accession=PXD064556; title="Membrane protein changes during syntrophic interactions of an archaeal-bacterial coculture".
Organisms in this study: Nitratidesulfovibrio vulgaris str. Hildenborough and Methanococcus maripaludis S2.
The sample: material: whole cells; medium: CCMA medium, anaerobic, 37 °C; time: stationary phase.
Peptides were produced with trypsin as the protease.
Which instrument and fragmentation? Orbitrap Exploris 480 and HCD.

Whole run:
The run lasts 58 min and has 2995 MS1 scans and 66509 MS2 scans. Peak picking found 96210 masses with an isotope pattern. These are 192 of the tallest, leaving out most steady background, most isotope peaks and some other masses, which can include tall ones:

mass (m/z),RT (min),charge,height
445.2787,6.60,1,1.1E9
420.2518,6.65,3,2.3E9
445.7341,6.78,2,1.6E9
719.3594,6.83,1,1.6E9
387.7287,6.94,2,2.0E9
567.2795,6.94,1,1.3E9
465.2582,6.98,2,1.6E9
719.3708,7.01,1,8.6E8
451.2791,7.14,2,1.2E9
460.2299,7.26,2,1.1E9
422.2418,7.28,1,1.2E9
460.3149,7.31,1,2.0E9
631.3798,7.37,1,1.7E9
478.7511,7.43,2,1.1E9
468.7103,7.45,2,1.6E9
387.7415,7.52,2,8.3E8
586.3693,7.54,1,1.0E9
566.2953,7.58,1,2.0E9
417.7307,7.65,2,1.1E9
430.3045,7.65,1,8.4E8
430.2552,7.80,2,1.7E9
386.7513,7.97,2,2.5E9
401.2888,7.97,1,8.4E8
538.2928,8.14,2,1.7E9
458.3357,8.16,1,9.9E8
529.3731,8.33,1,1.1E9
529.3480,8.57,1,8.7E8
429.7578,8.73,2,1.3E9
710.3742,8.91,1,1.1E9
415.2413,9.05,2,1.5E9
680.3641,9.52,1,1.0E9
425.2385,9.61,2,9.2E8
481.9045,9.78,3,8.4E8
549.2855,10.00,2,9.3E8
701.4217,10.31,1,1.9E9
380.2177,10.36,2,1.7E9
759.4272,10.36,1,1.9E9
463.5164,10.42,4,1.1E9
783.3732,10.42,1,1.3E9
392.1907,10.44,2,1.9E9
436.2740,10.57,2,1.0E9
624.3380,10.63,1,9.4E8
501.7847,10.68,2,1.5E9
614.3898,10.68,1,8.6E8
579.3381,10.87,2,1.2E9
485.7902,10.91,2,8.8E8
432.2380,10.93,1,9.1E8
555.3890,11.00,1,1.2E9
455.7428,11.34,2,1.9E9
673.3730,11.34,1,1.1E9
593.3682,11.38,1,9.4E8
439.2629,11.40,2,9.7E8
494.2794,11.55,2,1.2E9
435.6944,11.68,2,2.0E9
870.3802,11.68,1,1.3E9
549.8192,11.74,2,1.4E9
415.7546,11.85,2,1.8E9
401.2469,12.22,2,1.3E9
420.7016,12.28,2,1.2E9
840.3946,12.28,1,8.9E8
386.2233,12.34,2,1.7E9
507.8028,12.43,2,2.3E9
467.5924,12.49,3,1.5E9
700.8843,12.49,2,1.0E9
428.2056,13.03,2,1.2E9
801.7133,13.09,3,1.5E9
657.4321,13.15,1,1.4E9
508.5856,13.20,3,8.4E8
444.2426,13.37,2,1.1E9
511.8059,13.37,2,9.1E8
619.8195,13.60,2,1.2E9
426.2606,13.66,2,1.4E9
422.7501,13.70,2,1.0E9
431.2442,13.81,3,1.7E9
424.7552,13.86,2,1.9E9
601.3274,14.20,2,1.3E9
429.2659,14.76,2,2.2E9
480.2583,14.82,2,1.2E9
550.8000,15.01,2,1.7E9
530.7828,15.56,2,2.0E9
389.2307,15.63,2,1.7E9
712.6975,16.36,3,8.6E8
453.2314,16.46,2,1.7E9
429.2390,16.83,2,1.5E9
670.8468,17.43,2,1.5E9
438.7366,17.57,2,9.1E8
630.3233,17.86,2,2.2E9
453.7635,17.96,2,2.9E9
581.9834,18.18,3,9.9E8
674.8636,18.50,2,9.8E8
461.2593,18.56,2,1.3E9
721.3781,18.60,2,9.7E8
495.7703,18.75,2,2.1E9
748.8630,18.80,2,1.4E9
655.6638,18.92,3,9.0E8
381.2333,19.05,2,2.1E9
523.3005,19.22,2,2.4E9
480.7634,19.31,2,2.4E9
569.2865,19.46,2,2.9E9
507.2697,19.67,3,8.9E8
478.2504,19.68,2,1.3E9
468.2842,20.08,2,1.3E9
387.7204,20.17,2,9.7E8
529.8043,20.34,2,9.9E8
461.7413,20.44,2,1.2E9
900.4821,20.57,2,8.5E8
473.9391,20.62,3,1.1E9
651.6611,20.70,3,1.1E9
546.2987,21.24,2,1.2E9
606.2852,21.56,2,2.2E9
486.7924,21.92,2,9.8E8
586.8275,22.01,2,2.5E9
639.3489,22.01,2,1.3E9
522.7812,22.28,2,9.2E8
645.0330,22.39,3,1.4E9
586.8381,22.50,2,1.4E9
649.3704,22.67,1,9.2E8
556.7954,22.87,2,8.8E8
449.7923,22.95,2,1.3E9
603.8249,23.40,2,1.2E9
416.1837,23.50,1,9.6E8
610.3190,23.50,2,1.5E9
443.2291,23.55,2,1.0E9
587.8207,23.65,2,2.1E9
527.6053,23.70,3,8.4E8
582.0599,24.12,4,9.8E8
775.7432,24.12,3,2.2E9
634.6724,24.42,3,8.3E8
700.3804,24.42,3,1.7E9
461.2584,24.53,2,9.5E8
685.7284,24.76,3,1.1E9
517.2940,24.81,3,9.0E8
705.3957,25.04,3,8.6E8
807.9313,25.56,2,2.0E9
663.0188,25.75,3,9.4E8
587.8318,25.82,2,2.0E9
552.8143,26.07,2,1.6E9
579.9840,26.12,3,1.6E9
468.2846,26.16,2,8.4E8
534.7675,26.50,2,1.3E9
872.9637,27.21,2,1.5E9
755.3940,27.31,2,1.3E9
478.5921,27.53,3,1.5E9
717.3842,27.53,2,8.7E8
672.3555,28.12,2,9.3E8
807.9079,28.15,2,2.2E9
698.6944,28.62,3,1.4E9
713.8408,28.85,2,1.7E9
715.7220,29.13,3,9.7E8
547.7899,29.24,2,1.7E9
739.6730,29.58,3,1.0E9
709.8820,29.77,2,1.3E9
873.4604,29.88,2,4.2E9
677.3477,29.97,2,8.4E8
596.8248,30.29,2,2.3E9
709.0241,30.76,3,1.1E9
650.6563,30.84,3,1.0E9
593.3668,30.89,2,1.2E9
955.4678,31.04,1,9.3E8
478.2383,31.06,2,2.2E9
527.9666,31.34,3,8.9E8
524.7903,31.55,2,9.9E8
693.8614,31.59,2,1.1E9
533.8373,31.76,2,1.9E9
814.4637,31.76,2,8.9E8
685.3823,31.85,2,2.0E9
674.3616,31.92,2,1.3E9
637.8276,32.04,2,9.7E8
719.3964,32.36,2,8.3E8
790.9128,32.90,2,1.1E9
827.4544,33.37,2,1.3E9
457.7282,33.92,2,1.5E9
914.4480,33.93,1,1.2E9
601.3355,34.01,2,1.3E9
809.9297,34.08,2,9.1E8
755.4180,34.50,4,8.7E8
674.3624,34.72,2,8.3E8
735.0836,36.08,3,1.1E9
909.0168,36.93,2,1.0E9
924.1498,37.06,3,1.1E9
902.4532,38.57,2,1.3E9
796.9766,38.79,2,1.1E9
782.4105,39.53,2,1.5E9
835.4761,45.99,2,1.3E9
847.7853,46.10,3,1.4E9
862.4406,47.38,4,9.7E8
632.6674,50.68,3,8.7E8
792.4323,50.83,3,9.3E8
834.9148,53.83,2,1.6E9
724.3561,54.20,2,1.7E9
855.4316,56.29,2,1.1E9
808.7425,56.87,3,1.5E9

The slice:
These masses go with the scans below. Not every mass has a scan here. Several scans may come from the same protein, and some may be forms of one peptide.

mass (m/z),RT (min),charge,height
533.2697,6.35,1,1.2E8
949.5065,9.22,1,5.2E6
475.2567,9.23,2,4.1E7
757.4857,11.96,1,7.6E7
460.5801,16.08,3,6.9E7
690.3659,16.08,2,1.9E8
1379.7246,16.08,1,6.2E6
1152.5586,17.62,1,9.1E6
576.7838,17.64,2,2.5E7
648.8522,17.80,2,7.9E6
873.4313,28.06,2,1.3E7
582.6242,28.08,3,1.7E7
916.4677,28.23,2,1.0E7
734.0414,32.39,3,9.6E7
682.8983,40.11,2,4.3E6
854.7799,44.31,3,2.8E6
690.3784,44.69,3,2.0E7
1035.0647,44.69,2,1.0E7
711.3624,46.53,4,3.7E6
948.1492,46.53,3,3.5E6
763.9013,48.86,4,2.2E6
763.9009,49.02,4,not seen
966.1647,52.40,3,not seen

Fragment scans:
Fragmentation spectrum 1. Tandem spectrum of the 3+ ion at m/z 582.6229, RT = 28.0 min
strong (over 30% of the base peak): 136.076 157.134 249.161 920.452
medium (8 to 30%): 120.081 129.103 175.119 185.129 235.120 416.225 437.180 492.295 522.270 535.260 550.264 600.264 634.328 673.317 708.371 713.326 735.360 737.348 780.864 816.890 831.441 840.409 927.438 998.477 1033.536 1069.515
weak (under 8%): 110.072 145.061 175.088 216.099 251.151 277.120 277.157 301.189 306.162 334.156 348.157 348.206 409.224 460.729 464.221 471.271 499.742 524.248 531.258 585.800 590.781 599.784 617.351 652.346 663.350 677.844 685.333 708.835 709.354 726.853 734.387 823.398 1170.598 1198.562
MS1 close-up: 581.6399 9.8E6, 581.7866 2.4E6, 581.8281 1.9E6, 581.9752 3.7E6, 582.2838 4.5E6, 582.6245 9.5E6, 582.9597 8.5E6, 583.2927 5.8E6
Candidates, best first: {"LYDSPHLPDSEAVFR": "confident"}
Fragment assignments:
mz,ion
175.119,y1 +R
492.295,y4 +AVF
708.371,y6 +SE
823.398,y7 +D
920.452,y8 +P
460.729,y8++
1033.536,y9 +L
1170.598,y10 +H
585.800,y10++
634.328,y11++ +P
677.844,y12++ +S
735.360,y13++ +D
816.890,y14++ +Y
277.157,b2 +LY
713.326,b6
249.161,a2
685.333,a6
235.120,int. PH
251.151,int. HL
348.206,int. PHL
437.180,int. DSPH
110.072,immonium H
120.081,immonium F
136.076,immonium Y
Probable second peptide in the scan: ALSGAFEAASGMKDFSR, 3+, precursor 582.28. Ions: b2 185.129, y3 409.224, y4 524.248, y5 652.346, y7 840.409, y8 927.438, y9 998.477, y10 1069.515, y11 1198.562

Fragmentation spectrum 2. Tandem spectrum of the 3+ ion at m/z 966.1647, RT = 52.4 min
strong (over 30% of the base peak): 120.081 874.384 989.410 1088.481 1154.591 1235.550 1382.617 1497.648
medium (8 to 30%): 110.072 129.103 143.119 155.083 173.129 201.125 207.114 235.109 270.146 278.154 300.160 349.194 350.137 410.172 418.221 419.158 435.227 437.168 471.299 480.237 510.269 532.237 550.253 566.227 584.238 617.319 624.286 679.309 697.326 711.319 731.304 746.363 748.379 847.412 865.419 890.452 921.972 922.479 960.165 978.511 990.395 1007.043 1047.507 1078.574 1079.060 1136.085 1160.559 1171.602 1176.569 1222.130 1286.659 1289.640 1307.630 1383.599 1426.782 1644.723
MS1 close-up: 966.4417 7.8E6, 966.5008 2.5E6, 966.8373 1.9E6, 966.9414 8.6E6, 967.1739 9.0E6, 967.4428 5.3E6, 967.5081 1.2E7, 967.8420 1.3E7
Candidates, best first: {"GIGPETADSILLYAFGHPSFVVDAYTR": "probable"}
Fragment assignments:
mz,ion
510.269,y4
1154.591,y10
748.379,y13++ +FGH
865.419,y15++ +YA
921.972,y16++ +L
978.511,y17++ +L
1078.574,y19++ +SI
1136.085,y20++ +D
1171.602,y21++ +A
1222.130,y22++ +T
1286.659,y23++ +E
890.452,y24+++ +P
143.119,a2
960.165,parent-H2O+++
350.137,int. DAY
110.072,immonium H
120.081,immonium F
922.479,y16++ iso1
Probable second peptide in the scan: ISSFDFFVDYSGSMAMK, 2+, precursor 966.44. Ions: b2 201.125, y2 278.154, y3 349.194, b4 435.227, y4 480.237, b5 550.253, y6 624.286, b6 697.326, y7 711.319, y8 874.384, y9 989.410, y10 1088.481, y11 1235.550, y12 1382.617, y13 1497.648, y14 1644.723

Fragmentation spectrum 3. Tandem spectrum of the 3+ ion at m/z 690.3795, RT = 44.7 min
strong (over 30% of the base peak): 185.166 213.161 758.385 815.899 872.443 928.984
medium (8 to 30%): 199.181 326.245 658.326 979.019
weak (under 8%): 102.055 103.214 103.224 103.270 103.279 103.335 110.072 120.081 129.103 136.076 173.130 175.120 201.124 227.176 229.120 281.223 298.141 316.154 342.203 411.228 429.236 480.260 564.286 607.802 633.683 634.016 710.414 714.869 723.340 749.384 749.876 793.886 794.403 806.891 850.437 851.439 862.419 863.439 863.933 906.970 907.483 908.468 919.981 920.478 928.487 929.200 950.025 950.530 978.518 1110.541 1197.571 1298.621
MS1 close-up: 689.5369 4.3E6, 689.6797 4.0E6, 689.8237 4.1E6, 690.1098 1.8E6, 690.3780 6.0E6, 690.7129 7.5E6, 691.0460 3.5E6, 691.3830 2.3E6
Candidates, best first: {"LVIIDSLTSTFRNEFTGR": "confident"}
Fragment assignments:
mz,ion
175.120,y1 +R
480.260,y4 +FTG
723.340,y6 +NE
564.286,y9++ +TFR
607.802,y10++ +S
658.326,y11++ +T
714.869,y12++ +L
758.385,y13++ +S
815.899,y14++ +D
872.443,y15++ +I
928.984,y16++ +I
978.518,y17++ +V
213.161,b2 +LV
326.245,b3 +I
862.419,y7-NH3
1110.541,y9-NH3
1197.571,y10-NH3
1298.621,y11-NH3
749.384,y13-H2O++
749.876,y13-NH3++
806.891,y14-H2O++
863.439,y15-H2O++
863.933,y15-NH3++
919.981,y16-H2O++
920.478,y16-NH3++
185.166,a2
173.130,int. SL-CO
199.181,int. II-CO
201.124,int. SL
227.176,int. II
229.120,int. ID
298.141,int. IDS-H2O
316.154,int. IDS
342.203,int. IID
429.236,int. IIDS
102.055,immonium E
120.081,immonium F
979.019,y17++ iso1

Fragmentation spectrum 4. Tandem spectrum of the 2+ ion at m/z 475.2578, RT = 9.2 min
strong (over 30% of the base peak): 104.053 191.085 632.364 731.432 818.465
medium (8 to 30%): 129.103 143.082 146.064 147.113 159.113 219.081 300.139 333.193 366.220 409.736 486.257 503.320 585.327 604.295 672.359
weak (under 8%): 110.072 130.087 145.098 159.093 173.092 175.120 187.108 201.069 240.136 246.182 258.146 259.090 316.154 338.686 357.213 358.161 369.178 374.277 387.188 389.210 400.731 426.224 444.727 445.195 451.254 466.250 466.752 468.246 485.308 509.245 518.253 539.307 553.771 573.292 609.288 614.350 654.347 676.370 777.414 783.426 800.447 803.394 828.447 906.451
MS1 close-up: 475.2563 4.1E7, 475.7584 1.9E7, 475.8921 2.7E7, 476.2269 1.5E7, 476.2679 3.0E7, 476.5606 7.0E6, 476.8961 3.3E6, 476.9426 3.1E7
Candidates, best first: {"MSVEEKVK": "confident"}
Fragment assignments:
mz,ion
147.113,y1 +K
246.182,y2 +V
374.277,y3 +K
503.320,y4 +E
632.364,y5 +E
731.432,y6 +V
366.220,y6++
818.465,y7 +S
409.736,y7++
219.081,b2 +MS
803.394,b7
129.103,y1-H2O
130.087,y1-NH3
485.308,y4-H2O
614.350,y5-H2O
357.213,y6-H2O++
800.447,y7-H2O
400.731,y7-H2O++
201.069,b2-H2O
300.139,b3-H2O
191.085,a2
466.250,parent-H2O++
159.113,int. SV-CO
187.108,int. SV
240.136,int. EK-H2O
258.146,int. EK
316.154,int. SVE
358.161,int. VEE
369.178,int. EEK-H2O
387.188,int. EEK
445.195,int. SVEE
486.257,int. VEEK
104.053,immonium M
Probable second peptide in the scan: SMTAEETHLNHR, 3+, precursor 475.89. Ions: y1 175.120, y3 426.224, y4 539.307, y5 676.370, y6 777.414, y7 906.451

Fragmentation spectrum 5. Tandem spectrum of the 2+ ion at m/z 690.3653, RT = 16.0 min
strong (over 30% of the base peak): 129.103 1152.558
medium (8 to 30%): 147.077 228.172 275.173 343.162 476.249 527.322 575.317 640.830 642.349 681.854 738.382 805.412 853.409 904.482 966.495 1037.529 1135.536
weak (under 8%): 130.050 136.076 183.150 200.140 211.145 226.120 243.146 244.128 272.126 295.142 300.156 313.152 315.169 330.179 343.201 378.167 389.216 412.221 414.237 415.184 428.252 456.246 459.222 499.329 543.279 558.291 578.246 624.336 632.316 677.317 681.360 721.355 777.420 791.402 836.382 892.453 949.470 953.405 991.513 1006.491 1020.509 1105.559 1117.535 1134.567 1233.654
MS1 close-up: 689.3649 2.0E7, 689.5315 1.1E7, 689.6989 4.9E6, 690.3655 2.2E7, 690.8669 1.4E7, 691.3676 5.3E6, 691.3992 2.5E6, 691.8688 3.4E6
Candidates, best first: {"VKDAIDYVSNKQ": "confident"}
Fragment assignments:
mz,ion
147.077,y1 +Q
275.173,y2 +K
389.216,y3 +N
476.249,y4 +S
575.317,y5 +V
738.382,y6 +Y
853.409,y7 +D
966.495,y8 +I
1037.529,y9 +A
1152.558,y10 +D
640.830,y11++ +K
228.172,b2 +VK
343.201,b3 +D
414.237,b4 +A
527.322,b5 +I
642.349,b6 +D
805.412,b7 +Y
904.482,b8 +V
991.513,b9 +S
1105.559,b10 +N
1233.654,b11 +K
130.050,y1-NH3
459.222,y4-NH3
558.291,y5-NH3
721.355,y6-NH3
836.382,y7-NH3
949.470,y8-NH3
1020.509,y9-NH3
1135.536,y10-NH3
632.316,y11-NH3++
211.145,b2-NH3
624.336,b6-H2O
499.329,a5
777.420,a7
681.360,parent-H2O++
681.854,parent-NH3++
243.146,int. NK
244.128,int. KD
300.156,int. DAI
315.169,int. KDA
330.179,int. SNK
378.167,int. DYV
415.184,int. DAID
428.252,int. KDAI
136.076,immonium Y

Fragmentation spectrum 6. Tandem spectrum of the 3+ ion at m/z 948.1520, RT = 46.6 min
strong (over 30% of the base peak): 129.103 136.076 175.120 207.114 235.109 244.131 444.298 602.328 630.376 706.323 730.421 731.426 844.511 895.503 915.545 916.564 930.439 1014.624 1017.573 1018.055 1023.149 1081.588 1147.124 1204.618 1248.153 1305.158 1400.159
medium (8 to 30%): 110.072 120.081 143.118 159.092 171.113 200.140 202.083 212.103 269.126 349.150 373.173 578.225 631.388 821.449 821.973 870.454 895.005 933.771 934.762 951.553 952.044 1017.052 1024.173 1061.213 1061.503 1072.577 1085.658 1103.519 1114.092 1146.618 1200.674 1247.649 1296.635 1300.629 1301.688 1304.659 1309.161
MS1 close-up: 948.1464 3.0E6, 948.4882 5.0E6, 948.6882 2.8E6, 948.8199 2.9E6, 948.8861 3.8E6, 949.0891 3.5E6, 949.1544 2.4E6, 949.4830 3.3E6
Candidates, best first: {"AYNSDMQMLFAEKIEDLIKGGNNIK": "probable"}
Fragment assignments:
mz,ion
602.328,y6
730.421,y7 +K
1200.674,y11
821.449,y15++
895.005,y16++ +F
951.553,y17++ +L
1017.052,y18++ +M
1146.618,y20++ +MQ
1247.649,y22++ +SD
1304.659,y23++ +N
235.109,b2 +AY
349.150,b3 +N
129.103,y1-H2O
1072.577,y19-NH3++
207.114,a2
120.081,immonium F
136.076,immonium Y
895.503,y16++ iso1
1147.124,y20++ iso1
1248.153,y22++ iso1
1305.158,y23++ iso1

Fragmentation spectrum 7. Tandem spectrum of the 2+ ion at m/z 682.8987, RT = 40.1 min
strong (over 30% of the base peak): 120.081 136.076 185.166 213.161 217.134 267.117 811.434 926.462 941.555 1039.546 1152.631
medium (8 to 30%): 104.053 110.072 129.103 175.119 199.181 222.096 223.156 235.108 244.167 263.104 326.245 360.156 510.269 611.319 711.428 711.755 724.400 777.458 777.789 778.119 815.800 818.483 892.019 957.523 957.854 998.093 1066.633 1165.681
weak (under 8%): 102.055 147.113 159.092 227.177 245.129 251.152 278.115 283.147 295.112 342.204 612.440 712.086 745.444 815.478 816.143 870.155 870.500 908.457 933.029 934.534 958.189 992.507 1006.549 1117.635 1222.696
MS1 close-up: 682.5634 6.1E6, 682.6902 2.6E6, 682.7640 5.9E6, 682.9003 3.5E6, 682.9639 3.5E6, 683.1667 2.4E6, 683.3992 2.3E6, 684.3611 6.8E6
Against scan 3, the neutral mass is about 704.33 Da lighter. The peaks in common include scan 3's b2, b3 and y1.
Candidates, best first: {"LVIIDSLTSTFR": "confident"}
Fragment assignments:
mz,ion
175.119,y1 +R
510.269,y4 +STF
611.319,y5 +T
724.400,y6 +L
811.434,y7 +S
926.462,y8 +D
1039.546,y9 +I
1152.631,y10 +I
213.161,b2 +LV
326.245,b3 +I
908.457,y8-H2O
185.166,a2
199.181,int. II-CO
227.177,int. II
342.204,int. IID
120.081,immonium F

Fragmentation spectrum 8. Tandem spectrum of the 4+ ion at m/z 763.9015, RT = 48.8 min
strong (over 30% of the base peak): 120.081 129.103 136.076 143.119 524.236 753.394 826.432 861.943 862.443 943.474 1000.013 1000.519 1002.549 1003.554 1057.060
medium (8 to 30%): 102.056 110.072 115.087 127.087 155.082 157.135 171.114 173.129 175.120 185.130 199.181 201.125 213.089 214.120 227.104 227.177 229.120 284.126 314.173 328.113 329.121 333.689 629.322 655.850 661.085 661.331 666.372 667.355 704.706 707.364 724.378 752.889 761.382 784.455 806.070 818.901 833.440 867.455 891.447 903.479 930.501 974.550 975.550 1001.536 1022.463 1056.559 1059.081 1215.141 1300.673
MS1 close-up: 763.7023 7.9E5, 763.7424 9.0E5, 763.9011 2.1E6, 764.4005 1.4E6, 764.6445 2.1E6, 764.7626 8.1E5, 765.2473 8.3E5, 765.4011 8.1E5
Relative to scan 2, the neutral mass is about 156.10 Da heavier. Shifted by that mass, divided by the ion's charge: that scan's y4 to 666.372 (y5 here), y13++ to 826.432 (y14++ here), y15++ to 943.474 (y16++ here), y16++ to 1000.013 (y17++ here), y17++ to 1056.559 (y18++ here).
Candidates, best first: {"GIGPETADSILLYAFGHPSFVVDAYTRR": "probable"}
Fragment assignments:
mz,ion
175.120,y1 +R
666.372,y5
333.689,y5++
655.850,y11++
724.378,y12++ +H
752.889,y13++ +G
826.432,y14++ +F
861.943,y15++ +A
943.474,y16++ +Y
629.322,y16+++
1000.013,y17++ +L
1056.559,y18++ +L
704.706,y18+++
833.440,y22+++
171.114,b2 +GI
143.119,a2
284.126,int. GPE
314.173,int. VVD
102.056,immonium E
110.072,immonium H
120.081,immonium F
136.076,immonium Y
753.394,y13++ iso1
862.443,y15++ iso1
1000.519,y17++ iso1
1057.060,y18++ iso1

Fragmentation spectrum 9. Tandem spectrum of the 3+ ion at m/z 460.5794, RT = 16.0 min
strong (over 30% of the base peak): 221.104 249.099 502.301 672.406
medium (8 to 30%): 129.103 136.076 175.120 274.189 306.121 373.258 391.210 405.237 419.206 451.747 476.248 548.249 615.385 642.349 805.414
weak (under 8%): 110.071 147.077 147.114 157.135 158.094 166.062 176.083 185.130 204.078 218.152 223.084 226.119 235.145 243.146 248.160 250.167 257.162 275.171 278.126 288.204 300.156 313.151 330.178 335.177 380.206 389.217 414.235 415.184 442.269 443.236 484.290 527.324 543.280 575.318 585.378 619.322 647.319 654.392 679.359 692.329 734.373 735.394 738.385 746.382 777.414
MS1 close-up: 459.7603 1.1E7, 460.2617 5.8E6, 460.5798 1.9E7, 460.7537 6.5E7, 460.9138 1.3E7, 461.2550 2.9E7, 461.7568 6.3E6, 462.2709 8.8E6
The same neutral mass as scan 5, in a different charge state and at about the same time. The peaks in common include scan 5's b6, b7, y1, y2, y3, y4, y5 and y6.
Candidates, best first: {"VKDAIDYVSNKQ": "probable"}
Fragment assignments:
mz,ion
147.077,y1 +Q
275.171,y2 +K
389.217,y3 +N
476.248,y4 +S
575.318,y5 +V
738.385,y6 +Y
414.235,b4
527.324,b5 +I
642.349,b6 +D
805.414,b7 +Y
257.162,y2-H2O
777.414,a7
136.076,immonium Y

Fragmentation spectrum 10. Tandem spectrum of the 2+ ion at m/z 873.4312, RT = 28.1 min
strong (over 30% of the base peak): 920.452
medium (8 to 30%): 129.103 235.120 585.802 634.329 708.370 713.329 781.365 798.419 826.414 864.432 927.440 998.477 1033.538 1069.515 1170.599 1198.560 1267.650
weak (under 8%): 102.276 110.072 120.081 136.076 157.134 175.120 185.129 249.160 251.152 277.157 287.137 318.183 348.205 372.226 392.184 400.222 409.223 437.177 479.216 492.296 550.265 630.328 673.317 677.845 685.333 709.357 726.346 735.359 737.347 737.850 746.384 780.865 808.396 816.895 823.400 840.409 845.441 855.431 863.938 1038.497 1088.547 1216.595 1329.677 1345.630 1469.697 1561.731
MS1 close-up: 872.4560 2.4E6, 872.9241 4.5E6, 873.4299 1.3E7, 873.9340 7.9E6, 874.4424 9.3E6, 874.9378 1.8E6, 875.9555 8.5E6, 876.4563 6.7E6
The same neutral mass as scan 1, at another charge and at about the same time. The peaks in common include that scan's y8, y9, y10, y10++, y11++, y12++, y13++ and y14++.
Candidates, best first: {"LYDSPHLPDSEAVFR": "confident"}
Fragment assignments:
mz,ion
175.120,y1 +R
492.296,y4 +AVF
708.370,y6 +SE
823.400,y7 +D
920.452,y8 +P
1033.538,y9 +L
1170.599,y10 +H
585.802,y10++
1267.650,y11 +P
634.329,y11++
677.845,y12++ +S
735.359,y13++ +D
816.895,y14++ +Y
277.157,b2 +LY
392.184,b3 +D
479.216,b4 +S
713.329,b6 +PH
826.414,b7 +L
1038.497,b9 +PD
808.396,b7-H2O
249.160,a2
685.333,a6
798.419,a7
864.432,parent-H2O++
235.120,int. PH
251.152,int. HL
318.183,int. AVF
348.205,int. PHL
437.177,int. DSPH
110.072,immonium H
120.081,immonium F
136.076,immonium Y

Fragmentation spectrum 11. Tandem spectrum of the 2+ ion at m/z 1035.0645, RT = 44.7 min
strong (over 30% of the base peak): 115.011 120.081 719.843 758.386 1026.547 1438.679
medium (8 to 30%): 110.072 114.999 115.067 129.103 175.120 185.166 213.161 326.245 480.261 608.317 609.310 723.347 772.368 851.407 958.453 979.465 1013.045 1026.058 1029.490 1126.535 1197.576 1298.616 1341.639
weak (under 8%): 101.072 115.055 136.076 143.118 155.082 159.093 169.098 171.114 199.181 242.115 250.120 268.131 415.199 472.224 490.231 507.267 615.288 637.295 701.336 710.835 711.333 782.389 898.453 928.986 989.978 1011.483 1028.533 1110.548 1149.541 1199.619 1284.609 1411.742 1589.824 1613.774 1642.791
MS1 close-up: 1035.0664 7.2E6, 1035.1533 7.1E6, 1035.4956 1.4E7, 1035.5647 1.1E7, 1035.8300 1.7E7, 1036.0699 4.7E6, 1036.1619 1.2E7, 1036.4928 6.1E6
The same neutral mass as scan 3, in a different charge state and at about the same time. The peaks in common include that scan's b2, b3, y1, y4, y6, y13++ and y16++.
Candidates, best first: {"LVIIDSLTSTFRNEFTGR": "probable"}
Fragment assignments:
mz,ion
175.120,y1 +R
480.261,y4 +FTG
609.310,y5 +E
723.347,y6 +N
758.386,y13++
928.986,y16++ +IID
213.161,b2 +LV
326.245,b3 +I
1110.548,y9-NH3
1197.576,y10-NH3
1298.616,y11-NH3
1613.774,y14-NH3
185.166,a2
1026.058,parent-H2O++
1026.547,parent-NH3++
120.081,immonium F
Probable second peptide in the scan: MPSVSAQAWAPTSFGFPGSAFQQDTNFAR, 3+, precursor 1035.15. Ions: y4 507.267, y5 608.317, b7 701.336, b8 772.368, y7 851.407, b9 958.453, y8 979.465, b10 1029.490, b11 1126.535, y11 1284.609, y13 1438.679

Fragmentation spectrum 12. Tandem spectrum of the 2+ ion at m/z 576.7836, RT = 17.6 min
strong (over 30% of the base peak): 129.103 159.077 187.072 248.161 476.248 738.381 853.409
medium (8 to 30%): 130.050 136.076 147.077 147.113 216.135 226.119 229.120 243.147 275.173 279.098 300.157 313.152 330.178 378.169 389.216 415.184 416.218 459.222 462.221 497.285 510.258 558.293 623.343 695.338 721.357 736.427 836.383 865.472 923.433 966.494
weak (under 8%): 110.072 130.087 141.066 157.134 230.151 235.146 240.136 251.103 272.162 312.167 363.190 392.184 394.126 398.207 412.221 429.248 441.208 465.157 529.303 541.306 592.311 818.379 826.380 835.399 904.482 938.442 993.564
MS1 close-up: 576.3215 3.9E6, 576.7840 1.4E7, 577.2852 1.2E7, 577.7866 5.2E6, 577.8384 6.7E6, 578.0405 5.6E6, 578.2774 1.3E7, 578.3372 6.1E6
Against scan 5, the neutral mass is about 227.16 Da lighter. Recurring here: that scan's y1, y2, y3, y4, y6, y7 and y8. Moved by the same mass: that scan's b4 to 187.072 (b2 here), b5 to 300.157 (b3 here), b6 to 415.184 (b4 here).
Candidates, best first: {"DAIDYVSNKQ": "confident"}
Fragment assignments:
mz,ion
147.077,y1 +Q
275.173,y2 +K
389.216,y3 +N
476.248,y4 +S
738.381,y6 +YV
853.409,y7 +D
966.494,y8 +I
187.072,b2 +DA
300.157,b3 +I
415.184,b4 +D
130.050,y1-NH3
459.222,y4-NH3
558.293,y5-NH3
721.357,y6-NH3
835.399,y7-H2O
836.383,y7-NH3
159.077,a2
272.162,a3
229.120,int. ID
243.147,int. NK
251.103,int. DY-CO
279.098,int. DY
312.167,int. SNK-H2O
330.178,int. SNK
378.169,int. DYV
392.184,int. IDY
429.248,int. VSNK
136.076,immonium Y
Probable second peptide in the scan: ASKEILFDTK, 2+, precursor 576.32. Ions: y1 147.113, y2 248.161, y3 363.190, b4 416.218, y4 510.258, b5 529.303, y5 623.343, y6 736.427, y7 865.472, b8 904.482, y8 993.564

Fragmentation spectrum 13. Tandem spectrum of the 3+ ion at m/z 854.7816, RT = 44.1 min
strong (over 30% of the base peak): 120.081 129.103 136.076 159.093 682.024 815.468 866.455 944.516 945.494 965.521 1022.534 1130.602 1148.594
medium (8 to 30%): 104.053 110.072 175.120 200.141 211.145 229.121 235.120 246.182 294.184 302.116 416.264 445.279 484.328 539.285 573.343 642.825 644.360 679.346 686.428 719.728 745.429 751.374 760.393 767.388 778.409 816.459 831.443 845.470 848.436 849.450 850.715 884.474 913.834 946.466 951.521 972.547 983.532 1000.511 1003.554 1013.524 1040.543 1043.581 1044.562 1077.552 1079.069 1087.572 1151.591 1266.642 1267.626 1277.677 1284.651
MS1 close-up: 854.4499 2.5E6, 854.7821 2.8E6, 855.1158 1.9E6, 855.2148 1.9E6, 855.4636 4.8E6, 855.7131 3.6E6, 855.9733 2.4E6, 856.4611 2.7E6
Candidates, best first: unidentified

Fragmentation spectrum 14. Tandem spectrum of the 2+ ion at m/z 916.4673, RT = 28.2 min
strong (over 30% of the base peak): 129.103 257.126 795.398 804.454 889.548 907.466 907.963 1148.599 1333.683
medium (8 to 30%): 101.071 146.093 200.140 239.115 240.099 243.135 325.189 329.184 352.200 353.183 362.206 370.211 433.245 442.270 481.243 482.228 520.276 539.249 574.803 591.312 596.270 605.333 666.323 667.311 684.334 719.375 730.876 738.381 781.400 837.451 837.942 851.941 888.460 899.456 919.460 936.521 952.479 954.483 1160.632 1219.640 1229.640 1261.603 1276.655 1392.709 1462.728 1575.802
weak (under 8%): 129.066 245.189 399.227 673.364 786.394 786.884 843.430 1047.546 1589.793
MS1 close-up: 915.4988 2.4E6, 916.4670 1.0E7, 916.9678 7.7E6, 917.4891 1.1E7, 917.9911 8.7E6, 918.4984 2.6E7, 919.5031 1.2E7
Candidates, best first: {"QQIEGGAPVDVFASASQK": "confident"}
Fragment assignments:
mz,ion
362.206,y3 +SQK
433.245,y4 +A
520.276,y5 +S
591.312,y6 +A
738.381,y7 +F
837.451,y8 +V
952.479,y9 +D
1148.599,y11 +PV
574.803,y11++
1219.640,y12 +A
1276.655,y13 +G
1333.683,y14 +G
1462.728,y15 +E
1575.802,y16 +I
257.126,b2 +QQ
370.211,b3 +I
684.334,b7
129.103,y1-H2O
843.430,y17-H2O++
239.115,b2-H2O
240.099,b2-NH3
352.200,b3-H2O
353.183,b3-NH3
481.243,b4-H2O
482.228,b4-NH3
539.249,b5-NH3
596.270,b6-NH3
666.323,b7-H2O
667.311,b7-NH3
101.071,a1
907.466,parent-H2O++
907.963,parent-NH3++
129.066,int. GA
243.135,int. IE
325.189,int. GAPV

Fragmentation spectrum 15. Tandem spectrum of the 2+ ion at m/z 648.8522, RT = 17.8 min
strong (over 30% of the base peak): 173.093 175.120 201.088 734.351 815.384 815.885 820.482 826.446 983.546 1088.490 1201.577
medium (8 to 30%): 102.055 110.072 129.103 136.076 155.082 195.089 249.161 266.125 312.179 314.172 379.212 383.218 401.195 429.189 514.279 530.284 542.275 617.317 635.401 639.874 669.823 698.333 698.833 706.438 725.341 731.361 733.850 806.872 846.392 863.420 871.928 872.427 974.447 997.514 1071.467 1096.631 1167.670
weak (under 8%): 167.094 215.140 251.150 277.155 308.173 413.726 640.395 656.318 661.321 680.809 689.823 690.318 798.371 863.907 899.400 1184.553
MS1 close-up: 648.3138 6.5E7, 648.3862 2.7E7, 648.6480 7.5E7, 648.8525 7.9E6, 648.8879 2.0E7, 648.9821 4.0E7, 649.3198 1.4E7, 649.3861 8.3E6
Candidates, best first: {"VSIGNPETAPVGR": "unlikely"}
Fragment assignments:
mz,ion
175.120,y1 +R
826.446,y8
413.726,y8++
997.514,y10 +GN
102.055,immonium E
Probable second peptide in the scan: AEIYAGHLNQDNSFAHR, 3+, precursor 648.31. Ions: b2 201.088, y2 312.179, b3 314.172, y3 383.218, y4 530.284, y5 617.317, y6 731.361, y8 974.447, y9 1088.490, y10 1201.577

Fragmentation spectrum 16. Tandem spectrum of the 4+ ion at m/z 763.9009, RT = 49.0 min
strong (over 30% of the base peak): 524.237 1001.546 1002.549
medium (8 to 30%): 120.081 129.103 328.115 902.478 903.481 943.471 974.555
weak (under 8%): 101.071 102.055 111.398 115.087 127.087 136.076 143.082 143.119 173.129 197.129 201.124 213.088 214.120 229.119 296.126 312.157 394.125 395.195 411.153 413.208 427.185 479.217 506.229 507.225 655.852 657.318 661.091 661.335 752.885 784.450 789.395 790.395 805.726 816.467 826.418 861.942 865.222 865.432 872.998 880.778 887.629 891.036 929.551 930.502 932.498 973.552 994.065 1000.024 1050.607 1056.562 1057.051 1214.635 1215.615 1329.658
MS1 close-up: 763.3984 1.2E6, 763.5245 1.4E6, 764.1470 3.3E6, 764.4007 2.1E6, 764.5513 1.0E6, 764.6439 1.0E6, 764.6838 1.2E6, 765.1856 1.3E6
Same precursor as scan 8 and at about the same time. Shared peaks include that scan's y11++, y13++, y14++, y15++, y16++, y17++ and y18++.
Candidates, best first: {"GIGPETADSILLYAFGHPSFVVDAYTRR": "probable"}
Fragment assignments:
mz,ion
655.852,y11++
752.885,y13++ +GH
826.418,y14++ +F
861.942,y15++ +A
943.471,y16++ +Y
1000.024,y17++ +L
1056.562,y18++ +L
143.119,a2
102.055,immonium E
120.081,immonium F
136.076,immonium Y

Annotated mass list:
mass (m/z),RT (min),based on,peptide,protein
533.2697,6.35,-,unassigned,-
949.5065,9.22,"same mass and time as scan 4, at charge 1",MSVEEKVK,acpP
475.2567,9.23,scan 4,MSVEEKVK,acpP
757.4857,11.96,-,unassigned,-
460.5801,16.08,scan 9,VKDAIDYVSNKQ,acpP
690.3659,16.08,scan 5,VKDAIDYVSNKQ,acpP
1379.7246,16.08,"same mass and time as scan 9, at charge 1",VKDAIDYVSNKQ,acpP
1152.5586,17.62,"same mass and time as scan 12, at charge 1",DAIDYVSNKQ,acpP
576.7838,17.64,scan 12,DAIDYVSNKQ,acpP
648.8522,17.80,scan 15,VSIGNPETAPVGR (only a guess),"Molybdate transport system substrate-binding protein (A0A7J9P288), if the peptide is right"
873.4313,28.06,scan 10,LYDSPHLPDSEAVFR,radA
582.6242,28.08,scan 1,LYDSPHLPDSEAVFR,radA
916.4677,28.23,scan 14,QQIEGGAPVDVFASASQK,Molybdate transport system substrate-binding protein (A0A7J9P288)
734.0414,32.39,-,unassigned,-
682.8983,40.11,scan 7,LVIIDSLTSTFR,radA
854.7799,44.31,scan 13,unassigned,-
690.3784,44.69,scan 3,LVIIDSLTSTFRNEFTGR,radA
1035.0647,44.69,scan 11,LVIIDSLTSTFRNEFTGR,radA
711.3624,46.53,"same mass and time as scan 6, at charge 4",AYNSDMQMLFAEKIEDLIKGGNNIK,radA
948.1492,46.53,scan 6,AYNSDMQMLFAEKIEDLIKGGNNIK,radA
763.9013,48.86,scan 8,GIGPETADSILLYAFGHPSFVVDAYTRR,"DNA repair protein, HhH-GPD family (Q729L2)"
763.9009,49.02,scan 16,GIGPETADSILLYAFGHPSFVVDAYTRR,"DNA repair protein, HhH-GPD family (Q729L2)"
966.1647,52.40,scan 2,GIGPETADSILLYAFGHPSFVVDAYTR,"DNA repair protein, HhH-GPD family (Q729L2)"

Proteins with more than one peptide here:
- Scans 1, 3, 6, 7, 10 and 11: 4 peptides of DNA repair and recombination protein RadA (radA, P0CW59, Methanococcus maripaludis). These scans cover residues 182-224 and 300-314 of its 322 residues.
- Scans 2, 8 and 16: 2 peptides of DNA repair protein, HhH-GPD family (DVU_2338, Q729L2, Nitratidesulfovibrio vulgaris). These scans cover residues 131-158 of its 226 residues.
- Scans 4, 5, 9 and 12: 3 peptides of Acyl carrier protein (acpP, Q72CS8, Nitratidesulfovibrio vulgaris). These scans cover residues 1-8 and 65-76 of its 76 residues.